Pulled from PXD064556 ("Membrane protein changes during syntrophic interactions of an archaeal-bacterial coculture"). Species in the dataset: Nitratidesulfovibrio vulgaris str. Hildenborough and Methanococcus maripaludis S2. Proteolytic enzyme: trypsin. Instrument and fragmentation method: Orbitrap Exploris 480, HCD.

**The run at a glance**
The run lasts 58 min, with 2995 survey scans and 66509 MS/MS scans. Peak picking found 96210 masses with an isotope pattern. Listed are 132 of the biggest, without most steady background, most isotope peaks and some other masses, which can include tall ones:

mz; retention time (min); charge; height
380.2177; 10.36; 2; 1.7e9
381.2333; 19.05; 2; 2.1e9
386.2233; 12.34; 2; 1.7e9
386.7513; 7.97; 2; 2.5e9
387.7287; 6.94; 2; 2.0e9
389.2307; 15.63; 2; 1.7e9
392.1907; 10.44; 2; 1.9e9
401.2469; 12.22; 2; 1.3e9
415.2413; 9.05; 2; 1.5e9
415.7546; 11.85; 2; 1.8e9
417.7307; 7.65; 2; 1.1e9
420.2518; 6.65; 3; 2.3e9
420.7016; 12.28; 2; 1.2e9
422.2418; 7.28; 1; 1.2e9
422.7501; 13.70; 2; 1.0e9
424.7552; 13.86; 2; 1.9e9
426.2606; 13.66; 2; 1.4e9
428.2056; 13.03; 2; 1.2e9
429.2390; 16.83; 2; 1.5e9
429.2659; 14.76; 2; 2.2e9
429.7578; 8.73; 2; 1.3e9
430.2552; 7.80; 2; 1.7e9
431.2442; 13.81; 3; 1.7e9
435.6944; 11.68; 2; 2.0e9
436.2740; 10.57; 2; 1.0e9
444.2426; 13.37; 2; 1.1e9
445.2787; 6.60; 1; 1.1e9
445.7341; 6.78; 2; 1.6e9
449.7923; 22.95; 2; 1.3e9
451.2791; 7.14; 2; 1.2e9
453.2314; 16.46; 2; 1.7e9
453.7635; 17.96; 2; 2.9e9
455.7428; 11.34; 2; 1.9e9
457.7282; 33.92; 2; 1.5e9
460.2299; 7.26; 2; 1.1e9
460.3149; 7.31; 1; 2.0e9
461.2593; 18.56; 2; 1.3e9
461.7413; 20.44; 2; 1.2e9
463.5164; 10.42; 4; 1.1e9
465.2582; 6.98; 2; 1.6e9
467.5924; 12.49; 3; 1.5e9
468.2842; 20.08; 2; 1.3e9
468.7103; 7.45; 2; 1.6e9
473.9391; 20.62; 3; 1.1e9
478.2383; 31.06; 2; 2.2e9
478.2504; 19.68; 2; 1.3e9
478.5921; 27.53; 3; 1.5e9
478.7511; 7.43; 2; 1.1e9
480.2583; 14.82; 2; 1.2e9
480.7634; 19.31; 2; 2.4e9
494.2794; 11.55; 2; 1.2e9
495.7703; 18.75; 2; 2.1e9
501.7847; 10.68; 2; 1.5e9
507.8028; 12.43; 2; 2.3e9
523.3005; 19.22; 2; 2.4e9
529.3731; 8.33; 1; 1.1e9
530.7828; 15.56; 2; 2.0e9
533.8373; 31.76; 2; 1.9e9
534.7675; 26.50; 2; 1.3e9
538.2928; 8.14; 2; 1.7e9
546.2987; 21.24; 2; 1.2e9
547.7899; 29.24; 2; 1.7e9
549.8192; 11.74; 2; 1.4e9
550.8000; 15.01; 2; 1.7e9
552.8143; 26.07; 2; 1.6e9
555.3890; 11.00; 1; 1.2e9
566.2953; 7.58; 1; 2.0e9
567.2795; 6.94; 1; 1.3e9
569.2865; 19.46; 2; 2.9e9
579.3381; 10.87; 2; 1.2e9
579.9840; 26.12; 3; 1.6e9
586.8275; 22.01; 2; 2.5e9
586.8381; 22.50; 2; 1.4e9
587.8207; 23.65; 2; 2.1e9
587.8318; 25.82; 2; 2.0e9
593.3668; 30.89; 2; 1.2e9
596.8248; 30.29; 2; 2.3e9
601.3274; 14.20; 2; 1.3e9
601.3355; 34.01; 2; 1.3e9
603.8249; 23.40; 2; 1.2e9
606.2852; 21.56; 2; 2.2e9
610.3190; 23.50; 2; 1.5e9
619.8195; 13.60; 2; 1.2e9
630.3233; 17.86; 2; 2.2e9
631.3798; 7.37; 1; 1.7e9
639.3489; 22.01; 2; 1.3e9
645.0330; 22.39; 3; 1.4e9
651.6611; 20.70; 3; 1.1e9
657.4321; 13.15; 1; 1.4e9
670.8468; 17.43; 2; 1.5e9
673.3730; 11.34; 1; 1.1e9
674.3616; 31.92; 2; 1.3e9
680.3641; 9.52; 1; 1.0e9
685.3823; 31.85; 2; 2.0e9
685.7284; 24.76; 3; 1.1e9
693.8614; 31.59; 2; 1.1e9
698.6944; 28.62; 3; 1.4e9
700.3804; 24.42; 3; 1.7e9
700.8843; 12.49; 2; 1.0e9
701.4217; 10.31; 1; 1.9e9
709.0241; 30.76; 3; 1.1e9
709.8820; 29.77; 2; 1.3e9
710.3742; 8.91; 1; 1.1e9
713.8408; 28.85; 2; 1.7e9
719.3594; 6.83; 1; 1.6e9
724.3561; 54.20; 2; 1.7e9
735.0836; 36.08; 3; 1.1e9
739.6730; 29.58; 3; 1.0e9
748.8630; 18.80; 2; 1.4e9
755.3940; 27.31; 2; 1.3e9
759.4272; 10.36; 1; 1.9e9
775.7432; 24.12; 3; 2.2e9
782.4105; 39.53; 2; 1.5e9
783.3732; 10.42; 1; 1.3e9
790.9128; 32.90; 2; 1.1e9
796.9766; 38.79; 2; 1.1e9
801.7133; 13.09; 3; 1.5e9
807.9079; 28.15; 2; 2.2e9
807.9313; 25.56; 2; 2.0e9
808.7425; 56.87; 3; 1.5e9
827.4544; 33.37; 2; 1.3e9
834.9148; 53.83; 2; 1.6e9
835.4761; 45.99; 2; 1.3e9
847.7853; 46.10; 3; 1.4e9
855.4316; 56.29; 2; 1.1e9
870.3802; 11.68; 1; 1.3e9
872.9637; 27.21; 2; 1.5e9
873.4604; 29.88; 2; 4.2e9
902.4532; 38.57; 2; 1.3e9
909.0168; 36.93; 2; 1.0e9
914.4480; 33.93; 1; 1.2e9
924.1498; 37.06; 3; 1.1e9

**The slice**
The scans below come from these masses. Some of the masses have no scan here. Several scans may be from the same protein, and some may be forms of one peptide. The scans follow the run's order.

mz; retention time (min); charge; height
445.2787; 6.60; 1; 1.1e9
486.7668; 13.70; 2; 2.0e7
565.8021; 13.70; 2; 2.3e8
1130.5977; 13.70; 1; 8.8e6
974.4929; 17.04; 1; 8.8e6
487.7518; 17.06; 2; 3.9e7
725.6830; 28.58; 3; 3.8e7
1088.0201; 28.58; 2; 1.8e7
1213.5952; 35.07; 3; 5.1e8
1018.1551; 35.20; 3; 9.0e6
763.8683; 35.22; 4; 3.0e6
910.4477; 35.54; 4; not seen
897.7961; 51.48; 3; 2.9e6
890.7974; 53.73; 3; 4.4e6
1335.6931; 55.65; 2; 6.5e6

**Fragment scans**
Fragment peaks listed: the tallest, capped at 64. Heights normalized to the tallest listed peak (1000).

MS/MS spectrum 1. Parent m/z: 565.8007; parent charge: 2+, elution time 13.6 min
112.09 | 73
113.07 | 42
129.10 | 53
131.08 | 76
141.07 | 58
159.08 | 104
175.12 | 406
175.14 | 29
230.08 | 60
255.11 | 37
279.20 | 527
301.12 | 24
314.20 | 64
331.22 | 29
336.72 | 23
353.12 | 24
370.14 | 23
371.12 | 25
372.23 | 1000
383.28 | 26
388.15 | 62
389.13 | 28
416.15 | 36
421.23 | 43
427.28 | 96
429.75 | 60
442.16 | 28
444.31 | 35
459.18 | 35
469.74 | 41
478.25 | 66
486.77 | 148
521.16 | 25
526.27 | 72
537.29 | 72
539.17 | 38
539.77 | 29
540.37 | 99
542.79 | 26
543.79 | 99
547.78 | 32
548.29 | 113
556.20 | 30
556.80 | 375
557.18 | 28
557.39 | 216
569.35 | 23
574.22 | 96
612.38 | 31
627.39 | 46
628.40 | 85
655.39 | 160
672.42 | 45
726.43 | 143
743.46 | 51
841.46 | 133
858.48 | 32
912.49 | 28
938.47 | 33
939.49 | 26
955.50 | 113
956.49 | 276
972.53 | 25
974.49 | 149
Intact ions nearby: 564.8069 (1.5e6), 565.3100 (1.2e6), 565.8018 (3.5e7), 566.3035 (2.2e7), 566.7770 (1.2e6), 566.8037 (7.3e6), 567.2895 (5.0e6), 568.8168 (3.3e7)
Explained peaks:
  175.12 y1
  331.22 y2
  444.31 y3
  557.39 y4
  672.42 y5
  336.72 y5 2+
  743.46 y6
  372.23 y6 2+
  858.48 y7
  429.75 y7 2+
  972.53 y8
  486.77 y8 2+
  537.29 y9 2+
  159.08 b2
  388.15 b4
  459.18 b5
  574.22 b6
  956.49 b9
  314.20 y2-NH3
  427.28 y3-NH3
  540.37 y4-NH3
  655.39 y5-NH3
  726.43 y6-NH3
  841.46 y7-NH3
  421.23 y7-NH3 2+
  955.50 y8-NH3
  478.25 y8-NH3 2+
  141.07 b2-H2O
  255.11 b3-H2O
  370.14 b4-H2O
  371.12 b4-NH3
  442.16 b5-NH3
  556.20 b6-H2O
  557.18 b6-NH3
  938.47 b9-H2O
  469.74 b9-H2O 2+
  131.08 a2
  556.80 p-H2O 2+
  230.08 internal ND
  301.12 internal NDA
  383.28 internal LLR
  416.15 internal NDAD
  112.09 imm(R-NH3)
Sequence: GTNDADLLRR [very high]

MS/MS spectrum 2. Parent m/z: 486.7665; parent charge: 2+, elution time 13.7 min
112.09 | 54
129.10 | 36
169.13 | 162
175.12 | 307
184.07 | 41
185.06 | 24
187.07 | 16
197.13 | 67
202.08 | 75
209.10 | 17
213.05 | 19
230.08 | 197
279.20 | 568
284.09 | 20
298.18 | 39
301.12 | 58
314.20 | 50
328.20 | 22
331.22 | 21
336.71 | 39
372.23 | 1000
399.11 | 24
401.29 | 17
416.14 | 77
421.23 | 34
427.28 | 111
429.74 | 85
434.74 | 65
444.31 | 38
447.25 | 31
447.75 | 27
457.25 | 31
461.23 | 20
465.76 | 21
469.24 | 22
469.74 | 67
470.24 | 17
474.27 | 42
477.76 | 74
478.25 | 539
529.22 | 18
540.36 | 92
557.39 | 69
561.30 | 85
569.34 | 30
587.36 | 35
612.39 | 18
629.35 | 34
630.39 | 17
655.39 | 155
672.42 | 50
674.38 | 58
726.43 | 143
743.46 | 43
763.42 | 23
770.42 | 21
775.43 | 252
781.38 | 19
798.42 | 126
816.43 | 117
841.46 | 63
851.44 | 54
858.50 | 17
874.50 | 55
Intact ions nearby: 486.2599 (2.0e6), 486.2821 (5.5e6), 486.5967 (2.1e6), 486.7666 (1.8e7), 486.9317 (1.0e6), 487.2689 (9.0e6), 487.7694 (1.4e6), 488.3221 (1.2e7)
Against scan 1, this peptide measures about 158.07 Da lighter. The two peak together, so the shorter may have broken off the longer in the ion source. Shared peaks include scan 1's y2, y3, y4, y5, y5 2+, y6, y6 2+ and y7 2+. Moved by the same mass: that scan's b4 to 230.08 (b2 here), b5 to 301.12 (b3 here), b6 to 416.14 (b4 here), b9 to 798.42 (b7 here).
Explained peaks:
  175.12 y1
  331.22 y2
  444.31 y3
  557.39 y4
  279.20 y4 2+
  672.42 y5
  336.71 y5 2+
  743.46 y6
  372.23 y6 2+
  429.74 y7 2+
  230.08 b2
  301.12 b3
  416.14 b4
  529.22 b5
  798.42 b7
  314.20 y2-NH3
  427.28 y3-NH3
  540.36 y4-NH3
  655.39 y5-NH3
  328.20 y5-NH3 2+
  726.43 y6-NH3
  841.46 y7-NH3
  421.23 y7-NH3 2+
  213.05 b2-NH3
  284.09 b3-NH3
  399.11 b4-NH3
  781.38 b7-NH3
  202.08 a2
  770.42 a7
  477.76 p-H2O 2+
  478.25 p-NH3 2+
  187.07 internal DA
  112.09 imm(R-NH3)
Sequence: NDADLLRR [very high]

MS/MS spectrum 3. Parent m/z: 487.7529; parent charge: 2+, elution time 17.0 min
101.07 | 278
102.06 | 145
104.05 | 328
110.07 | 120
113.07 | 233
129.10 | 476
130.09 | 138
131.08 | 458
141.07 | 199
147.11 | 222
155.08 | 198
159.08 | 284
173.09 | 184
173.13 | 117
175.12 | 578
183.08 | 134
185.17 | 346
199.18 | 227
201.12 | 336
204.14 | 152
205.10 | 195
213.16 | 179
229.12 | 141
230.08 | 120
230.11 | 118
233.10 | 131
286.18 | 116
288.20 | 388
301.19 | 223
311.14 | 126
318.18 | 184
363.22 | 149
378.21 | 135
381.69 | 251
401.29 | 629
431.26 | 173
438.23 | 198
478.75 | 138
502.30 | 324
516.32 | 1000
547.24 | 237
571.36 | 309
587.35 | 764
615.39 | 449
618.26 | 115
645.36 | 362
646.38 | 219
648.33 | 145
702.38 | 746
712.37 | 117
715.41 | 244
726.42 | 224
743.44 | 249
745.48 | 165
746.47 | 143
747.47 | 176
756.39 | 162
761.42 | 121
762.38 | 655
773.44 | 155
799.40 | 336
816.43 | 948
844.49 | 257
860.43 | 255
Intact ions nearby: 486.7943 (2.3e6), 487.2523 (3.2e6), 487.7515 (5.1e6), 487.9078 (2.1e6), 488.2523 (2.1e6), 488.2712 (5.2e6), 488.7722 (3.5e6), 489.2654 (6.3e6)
Against scan 1, the neutral mass is about 156.10 Da lighter. Recurring here: scan 1's b2 and y1. Moved by the same mass: that scan's y4 to 401.29 (y3 here), y5 to 516.32 (y4 here), y6 to 587.35 (y5 here), y7 to 702.38 (y6 here), y8 to 816.43 (y7 here).
Explained peaks:
  175.12 y1
  288.20 y2
  401.29 y3
  516.32 y4
  587.35 y5
  702.38 y6
  816.43 y7
  159.08 b2
  799.40 y7-NH3
  141.07 b2-H2O
  131.08 a2
  478.75 p-H2O 2+
Sequence: GTNDADLLR [very high]
Probable co-eluting peptide: MTQLALNGK, charge 2, m/z 488.27; its peaks: y1 147.11, y2 204.14, b2 233.10, y3 318.18, y4 431.26, y5 502.30, y6 615.39, y7 743.44, y8 844.49

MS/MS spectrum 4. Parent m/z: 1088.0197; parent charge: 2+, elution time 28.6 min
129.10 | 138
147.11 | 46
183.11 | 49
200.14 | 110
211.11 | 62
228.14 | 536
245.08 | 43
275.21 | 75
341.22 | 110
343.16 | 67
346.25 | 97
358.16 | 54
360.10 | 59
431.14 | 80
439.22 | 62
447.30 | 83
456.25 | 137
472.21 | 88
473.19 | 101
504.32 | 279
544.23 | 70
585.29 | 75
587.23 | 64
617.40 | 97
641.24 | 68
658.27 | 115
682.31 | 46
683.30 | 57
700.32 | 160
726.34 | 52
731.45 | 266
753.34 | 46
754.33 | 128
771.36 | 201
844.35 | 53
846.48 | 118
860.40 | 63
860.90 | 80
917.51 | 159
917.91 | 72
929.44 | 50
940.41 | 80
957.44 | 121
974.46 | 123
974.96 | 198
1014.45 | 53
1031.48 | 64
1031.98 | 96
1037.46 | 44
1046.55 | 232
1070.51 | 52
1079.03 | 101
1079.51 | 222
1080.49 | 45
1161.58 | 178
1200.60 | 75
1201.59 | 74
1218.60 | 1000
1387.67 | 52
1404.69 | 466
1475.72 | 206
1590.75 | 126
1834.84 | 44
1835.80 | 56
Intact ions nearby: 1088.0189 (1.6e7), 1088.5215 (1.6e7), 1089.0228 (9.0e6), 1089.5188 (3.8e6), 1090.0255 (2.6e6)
Explained peaks:
  147.11 y1
  275.21 y2
  346.25 y3
  447.30 y4
  504.32 y5
  617.40 y6
  731.45 y7
  846.48 y8
  917.51 y9
  1046.55 y10
  1161.58 y11
  1218.60 y12
  1404.69 y13
  1475.72 y14
  1590.75 y15
  860.40 y16 2+
  917.91 y17 2+
  974.46 y18 2+
  1031.48 y19 2+
  228.14 b2
  341.22 b3
  456.25 b4
  585.29 b5
  700.32 b6
  771.36 b7
  957.44 b8
  1014.45 b9
  129.10 y1-H2O
  1200.60 y12-H2O
  1201.59 y12-NH3
  1387.67 y13-NH3
  211.11 b2-NH3
  439.22 b4-NH3
  682.31 b6-H2O
  683.30 b6-NH3
  753.34 b7-H2O
  754.33 b7-NH3
  940.41 b8-NH3
  200.14 a2
  929.44 a8
  1079.51 p-NH3 2+
  245.08 internal DE
  343.16 internal NLD
  358.16 internal LDE
  360.10 internal DED
  431.14 internal DEDA
  472.21 internal NLDE
  473.19 internal LDED
  860.90 y16 2+ isotope
  974.96 y18 2+ isotope
  1031.98 y19 2+ isotope
Sequence: LNLDEDAWGDEADNLGTAKK [very high]

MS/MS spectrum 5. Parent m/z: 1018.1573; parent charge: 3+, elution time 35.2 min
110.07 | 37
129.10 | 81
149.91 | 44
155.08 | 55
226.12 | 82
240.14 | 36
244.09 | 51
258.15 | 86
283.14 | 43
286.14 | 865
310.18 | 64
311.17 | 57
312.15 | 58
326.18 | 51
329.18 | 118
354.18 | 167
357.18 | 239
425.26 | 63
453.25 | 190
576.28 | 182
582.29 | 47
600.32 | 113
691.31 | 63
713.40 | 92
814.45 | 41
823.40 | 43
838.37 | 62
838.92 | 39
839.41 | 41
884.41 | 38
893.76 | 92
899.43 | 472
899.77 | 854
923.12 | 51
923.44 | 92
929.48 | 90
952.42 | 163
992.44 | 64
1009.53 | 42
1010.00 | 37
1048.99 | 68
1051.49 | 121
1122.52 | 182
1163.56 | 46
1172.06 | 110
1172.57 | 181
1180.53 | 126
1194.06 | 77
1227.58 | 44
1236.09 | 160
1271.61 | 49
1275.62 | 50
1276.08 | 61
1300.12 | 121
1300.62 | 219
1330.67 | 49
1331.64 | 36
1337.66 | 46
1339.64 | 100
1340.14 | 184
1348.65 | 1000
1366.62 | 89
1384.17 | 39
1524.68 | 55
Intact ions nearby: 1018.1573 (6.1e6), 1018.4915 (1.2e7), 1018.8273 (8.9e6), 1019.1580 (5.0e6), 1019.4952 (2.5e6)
Explained peaks:
  310.18 y2
  576.28 y4
  691.31 y5
  838.37 y6
  952.42 y7
  1051.49 y8
  1180.53 y9
  1366.62 y10
  1524.68 y12
  884.41 y14 2+
  992.44 y16 2+
  1048.99 y17 2+
  1122.52 y18 2+
  1172.06 y19 2+
  1236.09 y21 2+
  1271.61 y22 2+
  1300.12 y23 2+
  1348.65 y24 2+
  1384.17 y25 2+
  286.14 b3
  357.18 b4
  582.29 b7
  129.10 y1-H2O
  1163.56 y19-NH3 2+
  1227.58 y21-NH3 2+
  1339.64 y24-H2O 2+
  1340.14 y24-NH3 2+
  1172.57 b23-H2O 2+
  258.15 a3
  329.18 a4
  155.08 internal PG
  226.12 internal APG
  283.14 internal PGAG
  354.18 internal PGAGA
  453.25 internal PGAGAV
  110.07 imm(H)
  1300.62 y23 2+ isotope
Sequence: GDLAPGAGAVFLTDKDSAWEVNFDHEYK [very high]

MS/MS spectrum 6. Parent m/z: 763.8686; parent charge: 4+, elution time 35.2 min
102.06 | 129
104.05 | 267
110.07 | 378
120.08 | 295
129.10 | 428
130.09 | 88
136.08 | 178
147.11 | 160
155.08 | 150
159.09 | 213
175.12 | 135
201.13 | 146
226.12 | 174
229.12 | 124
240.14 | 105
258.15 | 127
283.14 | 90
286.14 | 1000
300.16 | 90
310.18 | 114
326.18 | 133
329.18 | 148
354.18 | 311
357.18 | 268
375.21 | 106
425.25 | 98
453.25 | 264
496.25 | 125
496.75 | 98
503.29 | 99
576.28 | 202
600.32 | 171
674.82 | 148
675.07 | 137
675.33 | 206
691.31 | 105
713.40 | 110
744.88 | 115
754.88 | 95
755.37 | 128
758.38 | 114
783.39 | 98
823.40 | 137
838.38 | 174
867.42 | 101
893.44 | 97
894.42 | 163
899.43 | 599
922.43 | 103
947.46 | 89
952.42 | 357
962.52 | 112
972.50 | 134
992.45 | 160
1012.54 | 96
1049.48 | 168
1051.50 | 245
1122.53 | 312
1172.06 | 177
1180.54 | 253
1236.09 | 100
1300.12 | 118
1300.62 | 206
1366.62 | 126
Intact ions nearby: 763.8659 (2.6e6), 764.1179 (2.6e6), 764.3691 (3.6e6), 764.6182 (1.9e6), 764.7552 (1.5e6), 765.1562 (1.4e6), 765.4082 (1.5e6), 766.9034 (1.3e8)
Same neutral mass as scan 5, in a different charge state and at about the same time. The peaks in common include that scan's y8, y9, y10, y16 2+, y18 2+, y19 2+, y21 2+ and y23 2+.
Explained peaks:
  147.11 y1
  310.18 y2
  576.28 y4
  691.31 y5
  838.38 y6
  952.42 y7
  1051.50 y8
  1180.54 y9
  1366.62 y10
  992.45 y16 2+
  1122.53 y18 2+
  1172.06 y19 2+
  1236.09 y21 2+
  1300.12 y23 2+
  899.43 y24 3+
  286.14 b3
  357.18 b4
  129.10 y1-H2O
  130.09 y1-NH3
  258.15 a3
  329.18 a4
  155.08 internal PG
  201.13 internal DL-CO
  226.12 internal APG
  229.12 internal DL
  283.14 internal PGAG
  300.16 internal DLA
  354.18 internal PGAGA
  375.21 internal GAVF
  453.25 internal PGAGAV
  102.06 imm(E)
  110.07 imm(H)
  120.08 imm(F)
  136.08 imm(Y)
  159.09 imm(W)
  1300.62 y23 2+ isotope
Sequence: GDLAPGAGAVFLTDKDSAWEVNFDHEYK [very high]

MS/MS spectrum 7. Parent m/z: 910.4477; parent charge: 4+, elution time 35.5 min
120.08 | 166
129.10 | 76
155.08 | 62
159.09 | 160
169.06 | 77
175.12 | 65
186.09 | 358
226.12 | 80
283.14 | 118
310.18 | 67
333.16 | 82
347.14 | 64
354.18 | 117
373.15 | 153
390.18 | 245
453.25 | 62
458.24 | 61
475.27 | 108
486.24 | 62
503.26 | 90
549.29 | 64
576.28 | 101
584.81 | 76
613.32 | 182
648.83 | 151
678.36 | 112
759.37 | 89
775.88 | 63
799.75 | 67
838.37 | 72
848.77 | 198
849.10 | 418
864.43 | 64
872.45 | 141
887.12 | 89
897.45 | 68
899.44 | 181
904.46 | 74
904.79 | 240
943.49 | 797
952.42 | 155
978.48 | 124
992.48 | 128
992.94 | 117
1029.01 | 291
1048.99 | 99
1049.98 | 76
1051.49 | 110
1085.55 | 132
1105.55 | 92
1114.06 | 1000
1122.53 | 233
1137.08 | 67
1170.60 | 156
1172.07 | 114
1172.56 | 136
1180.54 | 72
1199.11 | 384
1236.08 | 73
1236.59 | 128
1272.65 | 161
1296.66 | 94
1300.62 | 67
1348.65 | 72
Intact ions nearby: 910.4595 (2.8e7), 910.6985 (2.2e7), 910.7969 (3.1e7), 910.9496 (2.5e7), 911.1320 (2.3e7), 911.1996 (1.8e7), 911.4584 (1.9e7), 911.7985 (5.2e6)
Compared with scan 5, the neutral mass is about 586.31 Da heavier. The peaks in common include scan 5's y6, y7, y8, y9, y17 2+, y18 2+, y21 2+ and y24 2+. Moved by the same mass: that scan's b3 to 872.45 (b8 here), b4 to 943.49 (b9 here).
Explained peaks:
  310.18 y2
  576.28 y4
  838.37 y6
  952.42 y7
  1051.49 y8
  1180.54 y9
  1048.99 y17 2+
  1122.53 y18 2+
  1236.08 y21 2+
  1348.65 y24 2+
  899.44 y24 3+
  759.37 b7
  872.45 b8
  943.49 b9
  549.29 b11 2+
  584.81 b12 2+
  613.32 b13 2+
  1296.66 b14
  648.83 b14 2+
  1137.08 b23 2+
  129.10 y1-H2O
  226.12 internal APG
  283.14 internal PGAG
  354.18 internal PGAGA
  453.25 internal PGAGAV
  486.24 internal AWEV
  120.08 imm(F)
  159.09 imm(W)
  1236.59 y21 2+ isotope
Sequence: DTTLRGDLAPGAGAVFLTDKDSAWEVNFDHEYK [very high]
Probable co-eluting peptide: ANFGIGLTYLERGETDKADNIFER, charge 3, m/z 910.46; its peaks: y1 175.12, b2 186.09, b3 333.16, b4 390.18, b5 503.26, y5 678.36, y7 864.43

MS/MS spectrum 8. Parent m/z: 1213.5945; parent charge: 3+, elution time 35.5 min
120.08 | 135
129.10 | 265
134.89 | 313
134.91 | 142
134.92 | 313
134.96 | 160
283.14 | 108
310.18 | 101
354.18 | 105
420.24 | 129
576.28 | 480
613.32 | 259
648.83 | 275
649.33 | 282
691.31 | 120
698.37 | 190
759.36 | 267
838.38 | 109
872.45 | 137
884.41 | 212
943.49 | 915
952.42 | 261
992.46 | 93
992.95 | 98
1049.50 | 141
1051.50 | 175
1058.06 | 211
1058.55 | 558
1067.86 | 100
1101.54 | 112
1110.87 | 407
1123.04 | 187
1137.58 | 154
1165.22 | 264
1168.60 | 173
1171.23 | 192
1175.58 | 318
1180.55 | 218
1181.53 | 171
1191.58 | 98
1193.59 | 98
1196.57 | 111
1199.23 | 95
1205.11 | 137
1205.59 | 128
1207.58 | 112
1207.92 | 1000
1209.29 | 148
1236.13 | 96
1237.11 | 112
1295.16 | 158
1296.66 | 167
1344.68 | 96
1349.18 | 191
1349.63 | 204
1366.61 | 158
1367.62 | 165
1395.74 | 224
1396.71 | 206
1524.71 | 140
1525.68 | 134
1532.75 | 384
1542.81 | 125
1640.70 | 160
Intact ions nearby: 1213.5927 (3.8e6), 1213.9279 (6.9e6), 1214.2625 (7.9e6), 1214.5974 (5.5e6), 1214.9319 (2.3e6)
The same neutral mass as scan 7, at another charge and at about the same time. The peaks in common include scan 7's b14, b14 2+, y2, y4, y6, y7, y8 and y9.
Explained peaks:
  310.18 y2
  576.28 y4
  691.31 y5
  838.38 y6
  952.42 y7
  1051.50 y8
  1180.55 y9
  1366.61 y10
  1524.71 y12
  884.41 y14 2+
  992.46 y16 2+
  1207.58 y20 2+
  759.36 b7
  872.45 b8
  943.49 b9
  1168.60 b12
  613.32 b13 2+
  1296.66 b14
  648.83 b14 2+
  1395.74 b15
  698.37 b15 2+
  1542.81 b16
  1058.06 b21 2+
  129.10 y1-H2O
  1207.92 p-NH3 3+
  283.14 internal PGAG
  354.18 internal PGAGA
  120.08 imm(F)
  649.33 b14 2+ isotope
  1367.62 y10 isotope
Sequence: DTTLRGDLAPGAGAVFLTDKDSAWEVNFDHEYK [very high]

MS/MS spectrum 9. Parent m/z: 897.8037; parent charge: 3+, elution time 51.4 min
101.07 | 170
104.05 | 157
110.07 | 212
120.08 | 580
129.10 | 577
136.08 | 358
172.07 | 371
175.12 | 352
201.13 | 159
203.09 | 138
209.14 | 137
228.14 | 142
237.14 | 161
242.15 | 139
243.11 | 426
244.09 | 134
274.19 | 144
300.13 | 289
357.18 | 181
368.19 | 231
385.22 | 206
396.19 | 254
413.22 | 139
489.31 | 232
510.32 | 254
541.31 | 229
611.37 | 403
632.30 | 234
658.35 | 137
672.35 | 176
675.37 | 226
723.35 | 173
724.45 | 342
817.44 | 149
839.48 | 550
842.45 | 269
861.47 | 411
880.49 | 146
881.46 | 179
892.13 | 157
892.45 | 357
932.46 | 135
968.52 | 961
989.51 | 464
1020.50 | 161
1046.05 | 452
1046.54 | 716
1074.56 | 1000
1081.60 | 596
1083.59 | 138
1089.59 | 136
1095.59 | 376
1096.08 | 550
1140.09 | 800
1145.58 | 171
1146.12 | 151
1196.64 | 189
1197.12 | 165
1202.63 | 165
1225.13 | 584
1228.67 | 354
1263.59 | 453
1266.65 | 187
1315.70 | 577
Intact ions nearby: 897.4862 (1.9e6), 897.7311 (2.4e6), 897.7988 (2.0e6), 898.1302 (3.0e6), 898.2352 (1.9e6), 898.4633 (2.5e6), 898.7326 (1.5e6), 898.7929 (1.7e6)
Explained peaks: none made
Sequence: unassigned

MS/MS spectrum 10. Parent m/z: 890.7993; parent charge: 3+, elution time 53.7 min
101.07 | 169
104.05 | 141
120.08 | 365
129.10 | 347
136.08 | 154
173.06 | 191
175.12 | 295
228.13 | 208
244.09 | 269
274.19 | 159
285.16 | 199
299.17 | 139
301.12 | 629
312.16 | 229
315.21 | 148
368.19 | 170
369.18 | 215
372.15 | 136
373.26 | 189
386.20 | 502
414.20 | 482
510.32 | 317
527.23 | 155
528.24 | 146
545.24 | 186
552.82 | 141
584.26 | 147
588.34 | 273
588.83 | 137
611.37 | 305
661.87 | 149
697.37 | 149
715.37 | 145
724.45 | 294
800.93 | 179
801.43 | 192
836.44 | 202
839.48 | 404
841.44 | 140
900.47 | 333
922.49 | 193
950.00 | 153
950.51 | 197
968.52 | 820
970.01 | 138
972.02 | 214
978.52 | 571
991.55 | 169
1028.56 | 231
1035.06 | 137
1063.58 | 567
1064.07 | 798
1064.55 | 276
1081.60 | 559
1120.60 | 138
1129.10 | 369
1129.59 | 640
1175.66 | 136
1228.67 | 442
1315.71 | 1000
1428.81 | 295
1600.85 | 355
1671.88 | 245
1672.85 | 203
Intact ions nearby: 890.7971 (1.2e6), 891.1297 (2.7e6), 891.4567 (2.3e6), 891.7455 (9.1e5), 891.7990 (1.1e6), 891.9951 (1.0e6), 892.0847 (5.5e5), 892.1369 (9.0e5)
Explained peaks:
  175.12 y1
  274.19 y2
  373.26 y3
  510.32 y4
  611.37 y5
  724.45 y6
  839.48 y7
  968.52 y8
  1081.60 y9
  1228.67 y10
  1315.71 y11
  1428.81 y12
  1600.85 y14
  800.93 y14 2+
  1671.88 y15
  836.44 y15 2+
  900.47 y16 2+
  950.00 y17 2+
  978.52 y18 2+
  1035.06 y19 2+
  1063.58 y20 2+
  1129.10 y21 2+
  173.06 b2
  244.09 b3
  301.12 b4
  414.20 b5
  545.24 b6
  950.51 y8-H2O
  970.01 y18-NH3 2+
  527.23 b6-H2O
  584.26 b7-H2O
  386.20 a5
  228.13 internal VQ
  285.16 internal GVQ
  299.17 internal VQA
  372.15 internal QAGD
  101.07 imm(Q)
  104.05 imm(M)
  120.08 imm(F)
  801.43 y14 2+ isotope
  1129.59 y21 2+ isotope
Sequence: N(deam)GAGLMGLGVQAGDISFIEDLTHVVR [very high]

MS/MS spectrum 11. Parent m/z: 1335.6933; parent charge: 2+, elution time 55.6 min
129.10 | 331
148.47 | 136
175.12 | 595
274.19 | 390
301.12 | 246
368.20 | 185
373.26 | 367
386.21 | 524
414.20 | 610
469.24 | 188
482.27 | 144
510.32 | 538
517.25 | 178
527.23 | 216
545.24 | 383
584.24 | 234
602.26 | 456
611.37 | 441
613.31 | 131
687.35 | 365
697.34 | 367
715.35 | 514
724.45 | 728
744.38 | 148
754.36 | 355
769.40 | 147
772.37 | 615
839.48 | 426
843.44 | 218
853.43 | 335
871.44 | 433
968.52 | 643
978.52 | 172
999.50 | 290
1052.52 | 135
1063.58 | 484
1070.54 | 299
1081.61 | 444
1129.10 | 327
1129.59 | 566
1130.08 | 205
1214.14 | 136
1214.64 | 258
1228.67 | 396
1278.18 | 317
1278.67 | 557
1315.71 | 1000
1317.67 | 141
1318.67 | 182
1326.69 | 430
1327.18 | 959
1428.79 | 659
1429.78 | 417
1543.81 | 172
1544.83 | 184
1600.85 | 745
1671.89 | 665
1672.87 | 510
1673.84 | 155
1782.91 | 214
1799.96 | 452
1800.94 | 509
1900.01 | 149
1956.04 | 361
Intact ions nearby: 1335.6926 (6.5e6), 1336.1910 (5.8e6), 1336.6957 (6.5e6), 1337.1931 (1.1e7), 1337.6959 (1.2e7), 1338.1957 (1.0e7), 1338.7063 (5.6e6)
Same neutral mass as scan 10, in a different charge state, but 2 min later. The peaks in common include that scan's y10, y11, y12, y14, y15, y18 2+, y20 2+ and y21 2+.
Explained peaks:
  175.12 y1
  274.19 y2
  373.26 y3
  510.32 y4
  611.37 y5
  724.45 y6
  839.48 y7
  968.52 y8
  1081.61 y9
  1228.67 y10
  1315.71 y11
  1428.79 y12
  1543.81 y13
  1600.85 y14
  1671.89 y15
  1956.04 y18
  978.52 y18 2+
  1063.58 y20 2+
  1129.10 y21 2+
  1214.14 y23 2+
  1278.18 y25 2+
  301.12 b4
  414.20 b5
  545.24 b6
  602.26 b7
  715.35 b8
  772.37 b9
  871.44 b10
  999.50 b11
  1070.54 b12
  1782.91 y16-NH3
  527.23 b6-H2O
  697.34 b8-H2O
  754.36 b9-H2O
  853.43 b10-H2O
  1052.52 b12-H2O
  386.21 a5
  517.25 a6
  687.35 a8
  744.38 a9
  843.44 a10
  1326.69 p-H2O 2+
  1327.18 p-NH3 2+
  1129.59 y21 2+ isotope
  1214.64 y23 2+ isotope
  1278.67 y25 2+ isotope
Sequence: N(deam)GAGLMGLGVQAGDISFIEDLTHVVR [very high]

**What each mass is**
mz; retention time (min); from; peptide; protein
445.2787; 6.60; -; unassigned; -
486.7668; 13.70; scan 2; NDADLLRR; Porin (Q72FE1)
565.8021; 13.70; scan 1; GTNDADLLRR; Porin (Q72FE1)
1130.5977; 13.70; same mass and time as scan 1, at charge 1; GTNDADLLRR; Porin (Q72FE1)
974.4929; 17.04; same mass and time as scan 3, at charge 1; GTNDADLLR; Porin (Q72FE1)
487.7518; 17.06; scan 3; GTNDADLLR; Porin (Q72FE1)
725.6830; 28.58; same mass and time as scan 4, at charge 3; LNLDEDAWGDEADNLGTAKK; Porin (Q72FE1)
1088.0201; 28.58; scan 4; LNLDEDAWGDEADNLGTAKK; Porin (Q72FE1)
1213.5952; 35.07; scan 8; DTTLRGDLAPGAGAVFLTDKDSAWEVNFDHEYK; Porin (Q72FE1)
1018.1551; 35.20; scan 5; GDLAPGAGAVFLTDKDSAWEVNFDHEYK; Porin (Q72FE1)
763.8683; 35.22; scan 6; GDLAPGAGAVFLTDKDSAWEVNFDHEYK; Porin (Q72FE1)
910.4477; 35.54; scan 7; DTTLRGDLAPGAGAVFLTDKDSAWEVNFDHEYK; Porin (Q72FE1)
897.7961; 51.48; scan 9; unassigned; -
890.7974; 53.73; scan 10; N(deam)GAGLMGLGVQAGDISFIEDLTHVVR; Porin (Q72FE1)
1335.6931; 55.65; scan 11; N(deam)GAGLMGLGVQAGDISFIEDLTHVVR; Porin (Q72FE1)

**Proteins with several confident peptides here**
- Scans 1, 2, 3, 4, 5, 6, 7, 8, 10 and 11: 7 peptides of Porin (DVU_0273, Q72FE1, Nitratidesulfovibrio vulgaris). These scans cover residues 388-413, 419-461 and 477-496 of its 505 residues.